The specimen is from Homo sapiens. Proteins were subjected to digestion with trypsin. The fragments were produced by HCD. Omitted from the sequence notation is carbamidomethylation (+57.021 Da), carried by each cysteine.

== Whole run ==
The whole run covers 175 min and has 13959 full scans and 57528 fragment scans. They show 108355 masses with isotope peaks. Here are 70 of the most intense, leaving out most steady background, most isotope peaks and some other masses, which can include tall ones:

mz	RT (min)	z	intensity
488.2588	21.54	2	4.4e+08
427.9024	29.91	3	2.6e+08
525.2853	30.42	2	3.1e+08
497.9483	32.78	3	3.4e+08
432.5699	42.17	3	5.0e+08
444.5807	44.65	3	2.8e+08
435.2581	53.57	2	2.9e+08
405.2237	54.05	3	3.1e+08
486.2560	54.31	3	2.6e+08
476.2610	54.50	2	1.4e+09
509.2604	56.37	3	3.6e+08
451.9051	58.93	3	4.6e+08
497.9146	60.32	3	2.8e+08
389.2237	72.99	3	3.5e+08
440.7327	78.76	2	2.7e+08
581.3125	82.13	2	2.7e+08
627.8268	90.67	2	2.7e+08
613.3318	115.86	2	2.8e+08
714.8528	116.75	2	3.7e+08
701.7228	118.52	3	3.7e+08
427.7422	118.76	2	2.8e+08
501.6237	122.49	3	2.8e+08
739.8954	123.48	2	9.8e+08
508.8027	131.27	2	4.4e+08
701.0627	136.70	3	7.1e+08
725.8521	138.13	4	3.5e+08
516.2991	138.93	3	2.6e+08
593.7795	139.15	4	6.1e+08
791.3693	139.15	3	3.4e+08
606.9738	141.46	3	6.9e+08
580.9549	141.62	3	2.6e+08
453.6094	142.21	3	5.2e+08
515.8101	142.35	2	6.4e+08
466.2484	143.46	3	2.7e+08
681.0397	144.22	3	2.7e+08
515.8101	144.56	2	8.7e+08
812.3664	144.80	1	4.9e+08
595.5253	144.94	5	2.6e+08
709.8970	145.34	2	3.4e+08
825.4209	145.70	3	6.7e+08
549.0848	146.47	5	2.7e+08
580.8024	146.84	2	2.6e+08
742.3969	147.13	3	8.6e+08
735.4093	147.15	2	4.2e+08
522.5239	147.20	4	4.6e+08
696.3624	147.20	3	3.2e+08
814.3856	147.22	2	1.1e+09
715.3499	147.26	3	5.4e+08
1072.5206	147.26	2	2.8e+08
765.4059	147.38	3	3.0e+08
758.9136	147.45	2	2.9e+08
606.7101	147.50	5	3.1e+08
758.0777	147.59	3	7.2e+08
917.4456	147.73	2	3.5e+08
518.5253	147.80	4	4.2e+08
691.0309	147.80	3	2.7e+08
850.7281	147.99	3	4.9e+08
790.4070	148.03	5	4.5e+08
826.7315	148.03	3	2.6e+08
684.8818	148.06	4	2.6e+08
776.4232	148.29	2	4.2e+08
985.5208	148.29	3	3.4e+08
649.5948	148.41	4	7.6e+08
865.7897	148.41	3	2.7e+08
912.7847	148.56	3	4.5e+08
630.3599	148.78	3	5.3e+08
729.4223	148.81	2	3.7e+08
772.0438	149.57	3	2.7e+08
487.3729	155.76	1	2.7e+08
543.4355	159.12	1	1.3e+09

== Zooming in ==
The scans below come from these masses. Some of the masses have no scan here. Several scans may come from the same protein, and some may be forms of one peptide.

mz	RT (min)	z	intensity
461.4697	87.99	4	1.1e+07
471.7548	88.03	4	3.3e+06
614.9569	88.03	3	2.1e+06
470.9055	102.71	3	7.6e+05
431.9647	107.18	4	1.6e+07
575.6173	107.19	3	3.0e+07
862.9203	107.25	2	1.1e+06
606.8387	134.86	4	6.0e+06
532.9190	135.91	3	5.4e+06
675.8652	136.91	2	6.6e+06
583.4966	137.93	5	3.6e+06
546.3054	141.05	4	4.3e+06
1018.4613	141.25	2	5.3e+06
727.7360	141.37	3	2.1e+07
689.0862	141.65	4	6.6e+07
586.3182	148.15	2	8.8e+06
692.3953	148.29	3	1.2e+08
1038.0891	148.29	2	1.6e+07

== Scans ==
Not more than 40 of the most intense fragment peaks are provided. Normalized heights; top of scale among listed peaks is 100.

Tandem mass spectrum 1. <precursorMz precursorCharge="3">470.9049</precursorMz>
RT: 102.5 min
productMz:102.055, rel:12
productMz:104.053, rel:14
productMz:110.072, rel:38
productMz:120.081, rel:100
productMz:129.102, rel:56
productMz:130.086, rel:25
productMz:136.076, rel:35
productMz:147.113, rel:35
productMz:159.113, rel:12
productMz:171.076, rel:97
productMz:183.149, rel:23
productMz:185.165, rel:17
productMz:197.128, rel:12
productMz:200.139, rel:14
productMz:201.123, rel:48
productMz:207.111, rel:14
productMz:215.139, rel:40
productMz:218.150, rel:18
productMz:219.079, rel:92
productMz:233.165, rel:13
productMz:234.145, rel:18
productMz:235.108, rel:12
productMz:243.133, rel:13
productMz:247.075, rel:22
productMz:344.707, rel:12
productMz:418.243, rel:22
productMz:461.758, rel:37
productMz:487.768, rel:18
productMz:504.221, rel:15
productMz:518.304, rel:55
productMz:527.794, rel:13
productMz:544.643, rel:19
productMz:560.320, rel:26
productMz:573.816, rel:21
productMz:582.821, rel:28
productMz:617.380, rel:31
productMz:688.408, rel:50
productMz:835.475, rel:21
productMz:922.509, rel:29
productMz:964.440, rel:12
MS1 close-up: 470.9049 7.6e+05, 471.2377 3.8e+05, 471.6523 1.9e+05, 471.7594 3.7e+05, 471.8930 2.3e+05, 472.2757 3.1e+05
Identified fragments: 102.055 (imm. E), 104.053 (imm. M), 120.081 (imm. F), 129.102 (y1-H2O), 130.086 (y1-NH3), 147.113 (y1), 201.123 (internal LS), 207.111 (internal SF-CO), 215.139 (internal EL-CO), 219.079 (a2), 234.145 (y2), 235.108 (internal SF), 243.133 (internal EL), 247.075 (b2), 344.707 (y6^2+), 418.243 (y7^2+), 461.758 (y8^2+), 518.304 (y4), 573.816 (y10-H2O^2+), 582.821 (y10^2+), 688.408 (y6), 835.475 (y7), 922.509 (y8)
Proposed peptide: DMELSFAVQRSK, 0.99
From: E3 ubiquitin-protein ligase makorin-1 (MKRN1, Q9UHC7)

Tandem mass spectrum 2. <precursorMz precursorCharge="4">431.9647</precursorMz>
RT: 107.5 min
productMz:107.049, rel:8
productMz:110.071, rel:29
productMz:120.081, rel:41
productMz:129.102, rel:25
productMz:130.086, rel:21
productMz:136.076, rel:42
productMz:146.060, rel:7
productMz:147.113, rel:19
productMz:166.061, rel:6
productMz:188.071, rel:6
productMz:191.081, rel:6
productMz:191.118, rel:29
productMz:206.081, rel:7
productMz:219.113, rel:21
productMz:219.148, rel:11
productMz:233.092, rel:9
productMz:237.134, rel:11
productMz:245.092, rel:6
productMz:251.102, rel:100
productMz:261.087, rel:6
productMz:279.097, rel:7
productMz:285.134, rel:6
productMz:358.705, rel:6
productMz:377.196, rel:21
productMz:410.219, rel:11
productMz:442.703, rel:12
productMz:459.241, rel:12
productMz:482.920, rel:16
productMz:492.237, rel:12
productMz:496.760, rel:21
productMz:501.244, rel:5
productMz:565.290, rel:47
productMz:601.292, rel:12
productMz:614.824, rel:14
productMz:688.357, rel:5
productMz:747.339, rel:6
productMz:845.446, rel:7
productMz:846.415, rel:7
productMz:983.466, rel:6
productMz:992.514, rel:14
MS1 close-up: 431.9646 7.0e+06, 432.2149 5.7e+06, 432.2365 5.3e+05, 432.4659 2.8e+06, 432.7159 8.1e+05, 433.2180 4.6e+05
Identified fragments: 110.071 (imm. H), 120.081 (imm. F), 129.102 (y1-H2O), 130.086 (y1-NH3), 136.076 (imm. Y), 147.113 (y1), 191.118 (internal AF-CO), 219.113 (internal AF), 237.134 (internal VH), 251.102 (a2), 261.087 (b2-H2O), 279.097 (b2), 285.134 (internal HF), 358.705 (y7^2+), 377.196 (y10^3+), 410.219 (y11^3+), 459.241 (y12^3+), 482.920 (y13^3+), 496.760 (y9^2+), 565.290 (y10^2+), 614.824 (y11^2+), 688.357 (y12^2+), 845.446 (y8), 992.514 (y9)
Proposed peptide: DYAFVHFEDRGAAVK, 0.99
From: Heterogeneous nuclear ribonucleoprotein R (HNRNPR, O43390)

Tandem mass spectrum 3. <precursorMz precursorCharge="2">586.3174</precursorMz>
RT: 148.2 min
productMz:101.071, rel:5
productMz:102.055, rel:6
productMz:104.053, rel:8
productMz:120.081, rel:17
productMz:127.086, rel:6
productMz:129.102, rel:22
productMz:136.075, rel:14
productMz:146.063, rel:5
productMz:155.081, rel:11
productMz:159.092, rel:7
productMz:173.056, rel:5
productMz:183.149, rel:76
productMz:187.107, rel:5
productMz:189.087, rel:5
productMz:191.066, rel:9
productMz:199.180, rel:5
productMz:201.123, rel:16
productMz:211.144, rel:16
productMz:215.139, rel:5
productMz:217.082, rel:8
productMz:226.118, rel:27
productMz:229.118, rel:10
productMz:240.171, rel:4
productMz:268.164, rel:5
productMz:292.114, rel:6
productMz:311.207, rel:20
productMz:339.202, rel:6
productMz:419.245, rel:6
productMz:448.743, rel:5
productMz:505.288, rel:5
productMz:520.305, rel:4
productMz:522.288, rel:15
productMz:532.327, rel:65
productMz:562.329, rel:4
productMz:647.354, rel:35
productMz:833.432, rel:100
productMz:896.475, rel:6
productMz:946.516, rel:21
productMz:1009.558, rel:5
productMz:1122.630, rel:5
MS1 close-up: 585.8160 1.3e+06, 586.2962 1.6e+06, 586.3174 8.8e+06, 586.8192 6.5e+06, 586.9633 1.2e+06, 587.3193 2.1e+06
Identified fragments: 101.071 (a2), 104.053 (imm. M), 127.086 (internal GP-CO), 155.081 (internal GP), 159.092 (imm. W), 183.149 (internal PI-CO), 201.123 (internal DL-CO), 211.144 (internal PI), 226.118 (b3), 229.118 (internal DL), 268.164 (internal GPI), 311.207 (a4), 339.202 (b4), 419.245 (y3), 522.288 (y8^2+), 532.327 (y4), 647.354 (y5), 833.432 (y6), 946.516 (y7)
Proposed peptide: AGPIWDLRLM, 0.99
From: Heterogeneous nuclear ribonucleoprotein R (HNRNPR, O43390) (or a close relative)

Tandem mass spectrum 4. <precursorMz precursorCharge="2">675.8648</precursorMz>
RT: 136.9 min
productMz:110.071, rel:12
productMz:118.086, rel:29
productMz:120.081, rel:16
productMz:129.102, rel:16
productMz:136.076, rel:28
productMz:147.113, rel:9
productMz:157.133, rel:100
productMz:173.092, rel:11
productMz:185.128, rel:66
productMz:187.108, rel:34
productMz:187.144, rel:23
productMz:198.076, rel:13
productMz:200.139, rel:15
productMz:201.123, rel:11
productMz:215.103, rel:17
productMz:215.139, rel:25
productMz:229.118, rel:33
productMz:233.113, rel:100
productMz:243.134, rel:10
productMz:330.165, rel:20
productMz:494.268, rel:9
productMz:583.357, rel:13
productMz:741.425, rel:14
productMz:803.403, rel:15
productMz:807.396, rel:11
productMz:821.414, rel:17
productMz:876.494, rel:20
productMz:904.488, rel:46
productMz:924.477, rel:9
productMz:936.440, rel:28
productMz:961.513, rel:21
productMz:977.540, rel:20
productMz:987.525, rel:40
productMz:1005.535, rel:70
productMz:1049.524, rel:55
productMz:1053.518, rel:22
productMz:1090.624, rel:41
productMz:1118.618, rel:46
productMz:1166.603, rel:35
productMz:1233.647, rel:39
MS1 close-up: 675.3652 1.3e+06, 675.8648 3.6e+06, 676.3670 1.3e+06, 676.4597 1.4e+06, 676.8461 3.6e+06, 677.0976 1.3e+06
Identified fragments: 118.086 (y1), 136.076 (imm. Y), 157.133 (a2), 185.128 (b2), 187.144 (internal TL-CO), 201.123 (internal LD-CO), 215.103 (y2-H2O), 215.139 (internal TL), 229.118 (internal LD), 233.113 (y2), 243.134 (internal LE), 330.165 (internal TLD), 494.268 (b9-H2O^2+), 583.357 (b5), 741.425 (b7), 876.494 (a8), 904.488 (b8), 924.477 (y8), 977.540 (a9), 987.525 (b9-H2O), 1005.535 (b9), 1053.518 (y9), 1090.624 (a10), 1118.618 (b10), 1166.603 (y10), 1233.647 (b11)
Proposed peptide: ALLERTGYTLDV, 0.99
From: Heterogeneous nuclear ribonucleoprotein R (HNRNPR, O43390) (or a close relative)

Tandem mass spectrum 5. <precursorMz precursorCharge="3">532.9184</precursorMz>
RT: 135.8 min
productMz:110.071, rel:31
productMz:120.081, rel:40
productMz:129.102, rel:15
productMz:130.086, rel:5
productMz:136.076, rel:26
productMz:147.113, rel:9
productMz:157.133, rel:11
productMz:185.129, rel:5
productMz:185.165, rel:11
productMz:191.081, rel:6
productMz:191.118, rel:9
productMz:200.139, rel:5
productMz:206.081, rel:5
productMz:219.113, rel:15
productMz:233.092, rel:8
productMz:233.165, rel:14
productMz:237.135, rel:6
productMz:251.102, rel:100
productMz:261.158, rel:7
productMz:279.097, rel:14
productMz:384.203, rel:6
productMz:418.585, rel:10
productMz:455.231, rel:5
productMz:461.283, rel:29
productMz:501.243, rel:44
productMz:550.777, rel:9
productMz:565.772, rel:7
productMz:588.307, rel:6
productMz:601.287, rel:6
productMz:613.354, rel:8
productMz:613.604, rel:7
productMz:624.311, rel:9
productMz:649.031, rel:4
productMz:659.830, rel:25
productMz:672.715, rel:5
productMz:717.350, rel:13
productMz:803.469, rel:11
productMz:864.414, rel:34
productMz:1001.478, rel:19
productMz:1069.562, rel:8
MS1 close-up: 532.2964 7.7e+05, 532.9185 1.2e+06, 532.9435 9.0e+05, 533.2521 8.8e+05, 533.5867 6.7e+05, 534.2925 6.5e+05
Relative to scan 2, this peptide measures about 128.10 Da lighter. The peaks in common include scan 2's b2. Shifted by that mass, divided by the ion's charge: that scan's y8 to 717.350 (y7 here), y9 to 864.414 (y8 here), y10^2+ to 501.243 (y9^2+ here), y11^2+ to 550.777 (y10^2+ here), y12^2+ to 624.311 (y11^2+ here).
Identified fragments: 110.071 (imm. H), 120.081 (imm. F), 136.076 (imm. Y), 191.118 (internal AF-CO), 219.113 (internal AF), 237.135 (internal VH), 251.102 (a2), 279.097 (b2), 384.203 (internal FVH), 501.243 (y9^2+), 550.777 (y10^2+), 588.307 (y6), 624.311 (y11^2+), 659.830 (y12^2+), 717.350 (y7), 864.414 (y8), 1001.478 (y9)
Proposed peptide: DYAFVHFEDRGAAV, 0.99
From: Heterogeneous nuclear ribonucleoprotein R (HNRNPR, O43390)

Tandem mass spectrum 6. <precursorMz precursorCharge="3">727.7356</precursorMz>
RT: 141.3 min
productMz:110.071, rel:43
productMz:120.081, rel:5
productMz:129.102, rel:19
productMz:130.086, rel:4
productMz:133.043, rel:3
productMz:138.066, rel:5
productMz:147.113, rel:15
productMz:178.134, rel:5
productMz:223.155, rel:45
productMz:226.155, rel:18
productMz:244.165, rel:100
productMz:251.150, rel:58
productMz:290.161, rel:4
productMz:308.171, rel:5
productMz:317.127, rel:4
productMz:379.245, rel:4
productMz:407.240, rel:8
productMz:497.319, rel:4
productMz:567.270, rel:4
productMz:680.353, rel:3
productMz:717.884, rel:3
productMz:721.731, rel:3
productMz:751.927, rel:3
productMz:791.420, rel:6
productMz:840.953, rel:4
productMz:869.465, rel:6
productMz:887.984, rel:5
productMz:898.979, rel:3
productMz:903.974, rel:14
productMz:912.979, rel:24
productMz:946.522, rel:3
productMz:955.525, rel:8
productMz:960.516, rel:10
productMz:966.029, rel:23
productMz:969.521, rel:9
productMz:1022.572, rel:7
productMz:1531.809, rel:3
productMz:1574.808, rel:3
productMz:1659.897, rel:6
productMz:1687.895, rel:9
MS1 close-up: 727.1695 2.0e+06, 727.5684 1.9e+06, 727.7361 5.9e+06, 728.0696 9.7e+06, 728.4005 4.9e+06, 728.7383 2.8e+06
Identified fragments: 110.071 (imm. H), 120.081 (imm. F), 129.102 (y1-H2O), 130.086 (y1-NH3), 133.043 (imm. C(cam)), 147.113 (y1), 223.155 (a2), 226.155 (y2-H2O), 244.165 (y2), 251.150 (b2), 290.161 (b3-H2O), 308.171 (b3), 317.127 (internal GVC), 379.245 (a4), 407.240 (b4), 567.270 (b5), 680.353 (b6), 717.884 (b13^2+), 721.731 (precursor-H2O^3+), 791.420 (b14^2+), 840.953 (b15^2+), 869.465 (b16^2+), 887.984 (y16^2+), 903.974 (b17-H2O^2+), 912.979 (b17^2+), 960.516 (b18-H2O^2+), 966.029 (y18^2+), 969.521 (b18^2+), 1022.572 (y19^2+)
Proposed peptide: HIGVCISVANNRLFVGSIPK, 0.50 / HLGVCISVANNRLFVGSIPK, 0.50
Mass alone cannot separate the I and L versions.
From: Heterogeneous nuclear ribonucleoprotein R (HNRNPR, O43390) (or a close relative)

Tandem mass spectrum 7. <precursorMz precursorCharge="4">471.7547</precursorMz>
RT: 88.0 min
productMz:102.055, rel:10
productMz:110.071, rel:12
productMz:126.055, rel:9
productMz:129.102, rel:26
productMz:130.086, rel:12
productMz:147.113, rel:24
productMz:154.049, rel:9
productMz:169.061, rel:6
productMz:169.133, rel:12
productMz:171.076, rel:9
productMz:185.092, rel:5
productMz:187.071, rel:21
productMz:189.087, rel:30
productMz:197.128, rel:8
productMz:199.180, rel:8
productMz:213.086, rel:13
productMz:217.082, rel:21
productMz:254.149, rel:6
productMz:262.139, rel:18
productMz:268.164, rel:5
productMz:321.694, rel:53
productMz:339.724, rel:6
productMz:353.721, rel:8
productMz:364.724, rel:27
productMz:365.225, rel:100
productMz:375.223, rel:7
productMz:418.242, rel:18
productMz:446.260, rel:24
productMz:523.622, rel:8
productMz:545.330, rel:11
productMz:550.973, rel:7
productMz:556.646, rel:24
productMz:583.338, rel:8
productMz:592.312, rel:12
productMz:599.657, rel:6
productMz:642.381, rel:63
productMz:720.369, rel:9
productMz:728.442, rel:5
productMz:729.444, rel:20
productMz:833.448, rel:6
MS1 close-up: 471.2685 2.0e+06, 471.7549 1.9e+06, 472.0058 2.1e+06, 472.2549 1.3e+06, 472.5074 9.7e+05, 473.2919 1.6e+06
Identified fragments: 102.055 (imm. E), 110.071 (imm. H), 129.102 (y1-H2O), 130.086 (y1-NH3), 147.113 (y1), 189.087 (a2), 217.082 (b2), 262.139 (y2), 523.622 (y13^3+), 556.646 (y14^3+), 592.312 (y5), 599.657 (y15^3+), 720.369 (y6), 833.448 (y7)
Proposed peptide: SEVLRVTHELQAMKDK, 0.99
From: 26S proteasome regulatory subunit 6A (PSMC3, P17980)
Likely also present: EGLPVALDK, 2+, precursor 471.27. Ions: 187.071 (b2), 375.223 (y3), 446.260 (y4), 545.330 (y5), 642.381 (y6)

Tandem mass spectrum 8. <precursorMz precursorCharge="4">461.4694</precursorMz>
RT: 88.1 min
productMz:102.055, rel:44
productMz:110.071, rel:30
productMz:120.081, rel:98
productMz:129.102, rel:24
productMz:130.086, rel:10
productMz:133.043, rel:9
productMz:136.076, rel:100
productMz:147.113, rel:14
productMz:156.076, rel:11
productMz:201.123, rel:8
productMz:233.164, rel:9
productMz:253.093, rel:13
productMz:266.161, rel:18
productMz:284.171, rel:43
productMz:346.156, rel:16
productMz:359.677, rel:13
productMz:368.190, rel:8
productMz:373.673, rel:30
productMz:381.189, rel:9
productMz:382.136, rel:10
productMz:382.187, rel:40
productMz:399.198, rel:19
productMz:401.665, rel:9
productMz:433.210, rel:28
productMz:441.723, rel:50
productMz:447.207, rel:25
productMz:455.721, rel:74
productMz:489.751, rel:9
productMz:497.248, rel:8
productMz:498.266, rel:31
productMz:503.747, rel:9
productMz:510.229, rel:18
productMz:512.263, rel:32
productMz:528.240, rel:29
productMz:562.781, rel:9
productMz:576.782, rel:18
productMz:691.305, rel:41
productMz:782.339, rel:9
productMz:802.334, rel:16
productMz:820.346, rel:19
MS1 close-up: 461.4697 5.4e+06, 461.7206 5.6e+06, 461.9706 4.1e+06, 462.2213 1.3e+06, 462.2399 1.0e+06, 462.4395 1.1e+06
Identified fragments: 102.055 (imm. E), 110.071 (imm. H), 120.081 (imm. F), 129.102 (y1-H2O), 130.086 (y1-NH3), 133.043 (imm. C(cam)), 136.076 (imm. Y), 147.113 (y1), 253.093 (internal DH), 266.161 (y2-H2O), 284.171 (y2), 346.156 (y5^2+), 373.673 (b6-NH3^2+), 381.189 (y3-H2O), 382.136 (internal EDH), 382.187 (b6^2+), 399.198 (y3), 447.207 (b7-NH3^2+), 455.721 (b7^2+), 503.747 (b8-NH3^2+), 510.229 (y4-H2O), 512.263 (b8^2+), 528.240 (y4), 576.782 (b9^2+), 691.305 (y5), 802.334 (y6-H2O), 820.346 (y6)
Proposed peptide: KNRGFCFLEYEDHK, 0.99
From: Heterogeneous nuclear ribonucleoprotein R (HNRNPR, O43390) (or a close relative)

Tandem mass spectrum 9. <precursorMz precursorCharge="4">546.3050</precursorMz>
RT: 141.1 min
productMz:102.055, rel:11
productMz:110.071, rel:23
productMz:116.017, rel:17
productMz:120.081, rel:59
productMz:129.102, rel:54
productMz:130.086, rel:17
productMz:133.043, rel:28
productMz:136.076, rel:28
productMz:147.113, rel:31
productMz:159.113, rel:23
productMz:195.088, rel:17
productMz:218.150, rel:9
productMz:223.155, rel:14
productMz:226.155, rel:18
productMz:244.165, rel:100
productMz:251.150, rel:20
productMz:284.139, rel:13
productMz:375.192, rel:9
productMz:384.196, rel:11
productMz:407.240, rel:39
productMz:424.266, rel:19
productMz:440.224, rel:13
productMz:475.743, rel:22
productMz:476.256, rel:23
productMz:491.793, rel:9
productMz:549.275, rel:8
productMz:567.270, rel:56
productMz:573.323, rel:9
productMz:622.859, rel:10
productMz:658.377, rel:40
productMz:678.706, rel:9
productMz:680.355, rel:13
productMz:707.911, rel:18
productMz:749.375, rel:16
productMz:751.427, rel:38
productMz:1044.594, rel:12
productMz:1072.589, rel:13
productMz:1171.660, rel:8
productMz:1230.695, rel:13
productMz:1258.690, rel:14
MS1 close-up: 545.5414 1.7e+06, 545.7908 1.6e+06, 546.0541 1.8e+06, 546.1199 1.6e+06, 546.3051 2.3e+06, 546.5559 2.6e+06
Identified fragments: 110.071 (imm. H), 120.081 (imm. F), 129.102 (y1-H2O), 130.086 (y1-NH3), 133.043 (imm. C(cam)), 147.113 (y1), 223.155 (a2), 226.155 (y2-H2O), 244.165 (y2), 251.150 (b2), 284.139 (b5^2+), 375.192 (b7-H2O^2+), 384.196 (b7^2+), 407.240 (b4), 567.270 (b5), 622.859 (y11^2+), 658.377 (y12^2+), 680.355 (b6), 707.911 (y13^2+), 749.375 (b7-H2O), 751.427 (y14^2+)
Proposed peptide: HIGVCISVANNRLFVGSIPK picked at isotope +1, 0.45 / HLGVCISVANNRLFVGSIPK picked at isotope +1, 0.45
Mass alone cannot separate the I and L versions.
From: Heterogeneous nuclear ribonucleoprotein R (HNRNPR, O43390) (or a close relative)

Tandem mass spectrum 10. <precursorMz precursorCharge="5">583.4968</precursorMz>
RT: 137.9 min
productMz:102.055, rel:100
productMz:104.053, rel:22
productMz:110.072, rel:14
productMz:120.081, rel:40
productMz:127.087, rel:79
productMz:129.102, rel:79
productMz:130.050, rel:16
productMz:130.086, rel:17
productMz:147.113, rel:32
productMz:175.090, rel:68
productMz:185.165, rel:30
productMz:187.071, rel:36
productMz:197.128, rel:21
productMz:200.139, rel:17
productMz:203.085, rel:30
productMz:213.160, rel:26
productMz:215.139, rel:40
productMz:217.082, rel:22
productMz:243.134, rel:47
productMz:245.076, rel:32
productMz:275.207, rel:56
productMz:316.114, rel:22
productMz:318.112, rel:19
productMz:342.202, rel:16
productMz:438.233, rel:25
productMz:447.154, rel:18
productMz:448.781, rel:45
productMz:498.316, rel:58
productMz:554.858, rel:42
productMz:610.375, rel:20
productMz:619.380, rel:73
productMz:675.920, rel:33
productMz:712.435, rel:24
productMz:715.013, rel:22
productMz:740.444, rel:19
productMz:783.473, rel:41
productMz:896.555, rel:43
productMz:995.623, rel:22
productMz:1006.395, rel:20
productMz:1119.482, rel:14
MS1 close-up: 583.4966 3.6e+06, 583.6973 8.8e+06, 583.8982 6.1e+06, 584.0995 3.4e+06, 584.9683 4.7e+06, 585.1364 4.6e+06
Identified fragments: 102.055 (imm. E), 104.053 (imm. M), 129.102 (y1-H2O), 130.086 (y1-NH3), 147.113 (y1), 175.090 (a2), 185.165 (internal IV-CO), 187.071 (internal EG), 200.139 (internal AK), 203.085 (b2), 213.160 (internal IV), 215.139 (internal EI-CO), 217.082 (internal DE-CO), 243.134 (internal EI), 245.076 (internal DE), 275.207 (y2), 316.114 (internal EGE), 318.112 (b3), 342.202 (internal EIV), 438.233 (internal KPPD), 447.154 (b4), 448.781 (y8^2+), 498.316 (y9^2+), 554.858 (y10^2+), 610.375 (y11-H2O^2+), 619.380 (y11^2+), 675.920 (y12^2+), 712.435 (y6), 740.444 (y13^2+), 783.473 (y7), 896.555 (y8), 995.623 (y9), 1006.395 (b9), 1119.482 (b10)
Proposed peptide: AMDEMNGKEIEGEEIEIVLAKPPDKK, 0.99
From: Heterogeneous nuclear ribonucleoprotein R (HNRNPR, O43390)

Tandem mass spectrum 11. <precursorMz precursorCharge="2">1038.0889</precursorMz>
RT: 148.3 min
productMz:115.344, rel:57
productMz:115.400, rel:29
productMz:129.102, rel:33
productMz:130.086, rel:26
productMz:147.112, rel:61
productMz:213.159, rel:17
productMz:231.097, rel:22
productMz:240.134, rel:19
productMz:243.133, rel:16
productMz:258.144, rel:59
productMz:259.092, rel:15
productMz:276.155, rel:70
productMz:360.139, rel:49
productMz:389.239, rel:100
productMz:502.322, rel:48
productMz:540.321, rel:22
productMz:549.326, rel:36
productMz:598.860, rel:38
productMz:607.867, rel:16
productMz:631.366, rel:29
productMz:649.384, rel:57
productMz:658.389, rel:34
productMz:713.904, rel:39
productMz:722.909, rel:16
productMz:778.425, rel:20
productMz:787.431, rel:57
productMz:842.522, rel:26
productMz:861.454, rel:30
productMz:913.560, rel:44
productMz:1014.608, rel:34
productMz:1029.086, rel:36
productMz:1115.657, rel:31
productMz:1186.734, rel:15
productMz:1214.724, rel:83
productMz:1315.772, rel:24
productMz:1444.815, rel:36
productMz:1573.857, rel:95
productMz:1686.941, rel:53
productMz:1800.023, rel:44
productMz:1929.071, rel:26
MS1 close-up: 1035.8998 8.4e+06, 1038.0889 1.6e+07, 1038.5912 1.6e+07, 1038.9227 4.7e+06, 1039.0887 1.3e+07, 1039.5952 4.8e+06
Identified fragments: 129.102 (y1-H2O), 130.086 (y1-NH3), 147.112 (y1), 213.159 (b2), 231.097 (internal TE), 243.133 (internal EI), 258.144 (y2-H2O), 259.092 (internal EE), 276.155 (y2), 360.139 (internal TEE), 389.239 (y3), 502.322 (y4), 549.326 (b10-H2O^2+), 598.860 (b11-H2O^2+), 607.867 (b11^2+), 631.366 (y5), 649.384 (b12-H2O^2+), 658.389 (b12^2+), 713.904 (b13-H2O^2+), 722.909 (b13^2+), 778.425 (b14-H2O^2+), 787.431 (b14^2+), 842.522 (b7), 861.454 (y7), 913.560 (b8), 1014.608 (b9), 1029.086 (precursor-H2O^2+), 1115.657 (b10), 1186.734 (a11), 1214.724 (b11), 1315.772 (b12), 1444.815 (b13), 1573.857 (b14), 1686.941 (b15), 1800.023 (b16), 1929.071 (b17)
Proposed peptide: VLFVRNLATTVTEEILEK, 0.99
From: Heterogeneous nuclear ribonucleoprotein R (HNRNPR, O43390)

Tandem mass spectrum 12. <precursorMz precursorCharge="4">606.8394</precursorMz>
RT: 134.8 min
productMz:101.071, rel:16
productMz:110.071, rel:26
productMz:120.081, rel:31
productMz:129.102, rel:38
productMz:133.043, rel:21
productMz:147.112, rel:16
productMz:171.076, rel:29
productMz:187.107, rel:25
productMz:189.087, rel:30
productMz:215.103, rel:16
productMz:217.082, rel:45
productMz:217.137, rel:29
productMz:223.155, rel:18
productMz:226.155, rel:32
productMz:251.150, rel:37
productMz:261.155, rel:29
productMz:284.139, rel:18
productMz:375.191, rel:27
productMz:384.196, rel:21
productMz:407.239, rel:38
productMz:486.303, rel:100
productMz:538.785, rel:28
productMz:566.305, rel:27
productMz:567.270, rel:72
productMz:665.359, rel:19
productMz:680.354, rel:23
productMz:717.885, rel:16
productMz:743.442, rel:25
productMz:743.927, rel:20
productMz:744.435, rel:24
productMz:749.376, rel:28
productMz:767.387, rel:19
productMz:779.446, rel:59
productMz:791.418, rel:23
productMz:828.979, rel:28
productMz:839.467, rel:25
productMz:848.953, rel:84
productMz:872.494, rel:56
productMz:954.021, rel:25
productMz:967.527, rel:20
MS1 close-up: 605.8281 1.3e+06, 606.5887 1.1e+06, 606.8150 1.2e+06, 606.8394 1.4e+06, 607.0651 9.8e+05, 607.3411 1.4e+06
Identified fragments: 110.071 (imm. H), 120.081 (imm. F), 129.102 (y1-H2O), 133.043 (imm. C(cam)), 147.112 (y1), 187.107 (internal SV), 223.155 (a2), 226.155 (internal PK), 251.150 (b2), 261.155 (y2), 284.139 (b5^2+), 375.191 (b7-H2O^2+), 384.196 (b7^2+), 407.239 (b4), 486.303 (y4), 567.270 (b5), 680.354 (b6), 717.885 (b13^2+), 743.442 (y7), 743.927 (y13^2+), 744.435 (y13^2+ M+1), 749.376 (b7-H2O), 767.387 (b7), 779.446 (y14^2+), 791.418 (b14^2+), 828.979 (y15^2+), 872.494 (y16^2+)
Proposed peptide: HLGVCISVANNRLFVGSIPKNK picked at isotope +1, 0.99
From: Heterogeneous nuclear ribonucleoprotein R (HNRNPR, O43390)

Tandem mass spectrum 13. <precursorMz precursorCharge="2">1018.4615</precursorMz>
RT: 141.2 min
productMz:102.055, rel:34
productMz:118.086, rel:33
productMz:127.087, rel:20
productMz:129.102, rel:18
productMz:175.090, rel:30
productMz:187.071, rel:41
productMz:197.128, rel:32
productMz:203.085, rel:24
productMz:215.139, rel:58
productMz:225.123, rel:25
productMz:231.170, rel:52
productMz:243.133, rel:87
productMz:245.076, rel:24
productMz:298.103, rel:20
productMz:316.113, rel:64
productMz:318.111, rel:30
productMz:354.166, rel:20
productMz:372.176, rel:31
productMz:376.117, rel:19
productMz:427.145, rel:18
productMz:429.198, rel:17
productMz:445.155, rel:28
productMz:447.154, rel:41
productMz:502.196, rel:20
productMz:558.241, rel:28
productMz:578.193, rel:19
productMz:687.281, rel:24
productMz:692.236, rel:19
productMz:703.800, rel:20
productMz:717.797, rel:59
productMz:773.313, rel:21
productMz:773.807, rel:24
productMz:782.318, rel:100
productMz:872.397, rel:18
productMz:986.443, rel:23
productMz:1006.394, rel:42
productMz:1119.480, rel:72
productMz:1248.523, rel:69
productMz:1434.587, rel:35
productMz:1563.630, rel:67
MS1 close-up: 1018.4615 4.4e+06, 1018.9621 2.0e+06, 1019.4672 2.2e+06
Compared with scan 10, this peptide measures about 877.54 Da lighter. The peaks in common include scan 10's b2, b3, b4, b9 and b10. Moved by the same mass: that scan's y9 to 118.086 (y1 here).
Identified fragments: 102.055 (imm. E), 118.086 (y1), 175.090 (a2), 187.071 (internal EG), 203.085 (b2), 215.139 (internal EI-CO), 225.123 (internal EI-H2O), 231.170 (y2), 243.133 (internal EI), 245.076 (internal DE), 298.103 (internal EGE-H2O), 316.113 (internal EGE), 318.111 (b3), 354.166 (internal EIE-H2O), 372.176 (internal EIE), 376.117 (internal MDE), 429.198 (internal EIEG), 445.155 (internal EGEE), 447.154 (b4), 578.193 (b5), 692.236 (b6), 717.797 (b13^2+), 773.313 (b14-H2O^2+), 773.807 (b14-NH3^2+), 782.318 (b14^2+), 1006.394 (b9), 1119.480 (b10), 1248.523 (b11), 1434.587 (b13), 1563.630 (b14)
Proposed peptide: AMDEMNGKEIEGEEIEIV, 0.99
From: Heterogeneous nuclear ribonucleoprotein R (HNRNPR, O43390)

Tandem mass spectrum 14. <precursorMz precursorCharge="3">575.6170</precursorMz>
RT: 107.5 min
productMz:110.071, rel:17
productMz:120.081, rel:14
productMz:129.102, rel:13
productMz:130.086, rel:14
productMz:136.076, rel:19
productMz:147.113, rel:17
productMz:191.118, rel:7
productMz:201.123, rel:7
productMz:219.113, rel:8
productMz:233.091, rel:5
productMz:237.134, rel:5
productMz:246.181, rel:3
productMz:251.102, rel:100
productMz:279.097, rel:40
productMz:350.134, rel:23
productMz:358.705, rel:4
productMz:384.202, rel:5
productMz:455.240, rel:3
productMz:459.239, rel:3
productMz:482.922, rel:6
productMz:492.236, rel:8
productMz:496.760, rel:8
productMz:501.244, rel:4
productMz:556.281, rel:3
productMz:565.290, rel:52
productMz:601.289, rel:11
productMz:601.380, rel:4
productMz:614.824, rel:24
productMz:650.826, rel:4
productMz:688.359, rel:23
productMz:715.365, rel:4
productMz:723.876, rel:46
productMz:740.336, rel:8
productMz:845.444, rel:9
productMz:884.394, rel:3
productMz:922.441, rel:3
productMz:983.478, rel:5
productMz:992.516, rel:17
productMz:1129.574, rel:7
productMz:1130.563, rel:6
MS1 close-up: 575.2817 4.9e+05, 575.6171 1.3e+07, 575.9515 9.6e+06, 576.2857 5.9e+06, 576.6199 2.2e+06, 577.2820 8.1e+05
The same neutral mass as scan 2, at another charge and at about the same time. The peaks in common include that scan's y8, y9, y9^2+, y10^2+, y11^2+, y12^2+, y12^3+ and y13^3+.
Identified fragments: 110.071 (imm. H), 120.081 (imm. F), 129.102 (y1-H2O), 130.086 (y1-NH3), 136.076 (imm. Y), 147.113 (y1), 191.118 (internal AF-CO), 219.113 (internal AF), 237.134 (internal VH), 246.181 (y2), 251.102 (a2), 279.097 (b2), 350.134 (b3), 358.705 (y7^2+), 384.202 (internal FVH), 455.240 (internal AFVH), 459.239 (y12^3+), 482.922 (y13^3+), 496.760 (y9^2+), 556.281 (y10-H2O^2+), 565.290 (y10^2+), 601.380 (y6), 614.824 (y11^2+), 688.359 (y12^2+), 715.365 (y13-NH3^2+), 723.876 (y13^2+), 740.336 (b13^2+), 845.444 (y8), 992.516 (y9), 1129.574 (y10)
Proposed peptide: DYAFVHFEDRGAAVK, 0.99
From: Heterogeneous nuclear ribonucleoprotein R (HNRNPR, O43390)

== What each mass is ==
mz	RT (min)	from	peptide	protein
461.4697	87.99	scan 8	KNRGFCFLEYEDHK	HNRNPR (or a close relative)
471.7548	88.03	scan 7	SEVLRVTHELQAMKDK	PSMC3
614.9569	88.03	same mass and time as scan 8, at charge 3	KNRGFCFLEYEDHK	HNRNPR (or a close relative)
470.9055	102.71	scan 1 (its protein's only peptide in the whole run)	DMELSFAVQRSK	MKRN1 (rests on one peptide)
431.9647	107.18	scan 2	DYAFVHFEDRGAAVK	HNRNPR
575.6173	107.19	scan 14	DYAFVHFEDRGAAVK	HNRNPR
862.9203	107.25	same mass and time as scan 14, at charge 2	DYAFVHFEDRGAAVK	HNRNPR
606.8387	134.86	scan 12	HLGVCISVANNRLFVGSIPKNK picked at isotope +1	HNRNPR
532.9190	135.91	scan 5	DYAFVHFEDRGAAV	HNRNPR
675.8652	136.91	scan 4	ALLERTGYTLDV	HNRNPR (or a close relative)
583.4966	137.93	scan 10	AMDEMNGKEIEGEEIEIVLAKPPDKK	HNRNPR
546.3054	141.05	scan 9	HIGVCISVANNRLFVGSIPK picked at isotope +1 (I or L uncertain)	HNRNPR (or a close relative)
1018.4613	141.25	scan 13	AMDEMNGKEIEGEEIEIV	HNRNPR
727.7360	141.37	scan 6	HIGVCISVANNRLFVGSIPK (I or L uncertain)	HNRNPR (or a close relative)
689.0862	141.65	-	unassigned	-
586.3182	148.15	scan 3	AGPIWDLRLM	HNRNPR (or a close relative)
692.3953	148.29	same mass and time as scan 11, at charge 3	VLFVRNLATTVTEEILEK	HNRNPR
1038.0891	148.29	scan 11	VLFVRNLATTVTEEILEK	HNRNPR

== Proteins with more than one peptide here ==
- Scans 2, 3, 4, 5, 6, 8, 9, 10, 11, 12, 13 and 14: 10 peptides of Heterogeneous nuclear ribonucleoprotein R (HNRNPR, O43390). These scans cover residues 129-140, 188-197, 236-257, 287-300, 342-359 and 375-415 of its 633 residues. 4 of the peptides could also come from a close relative.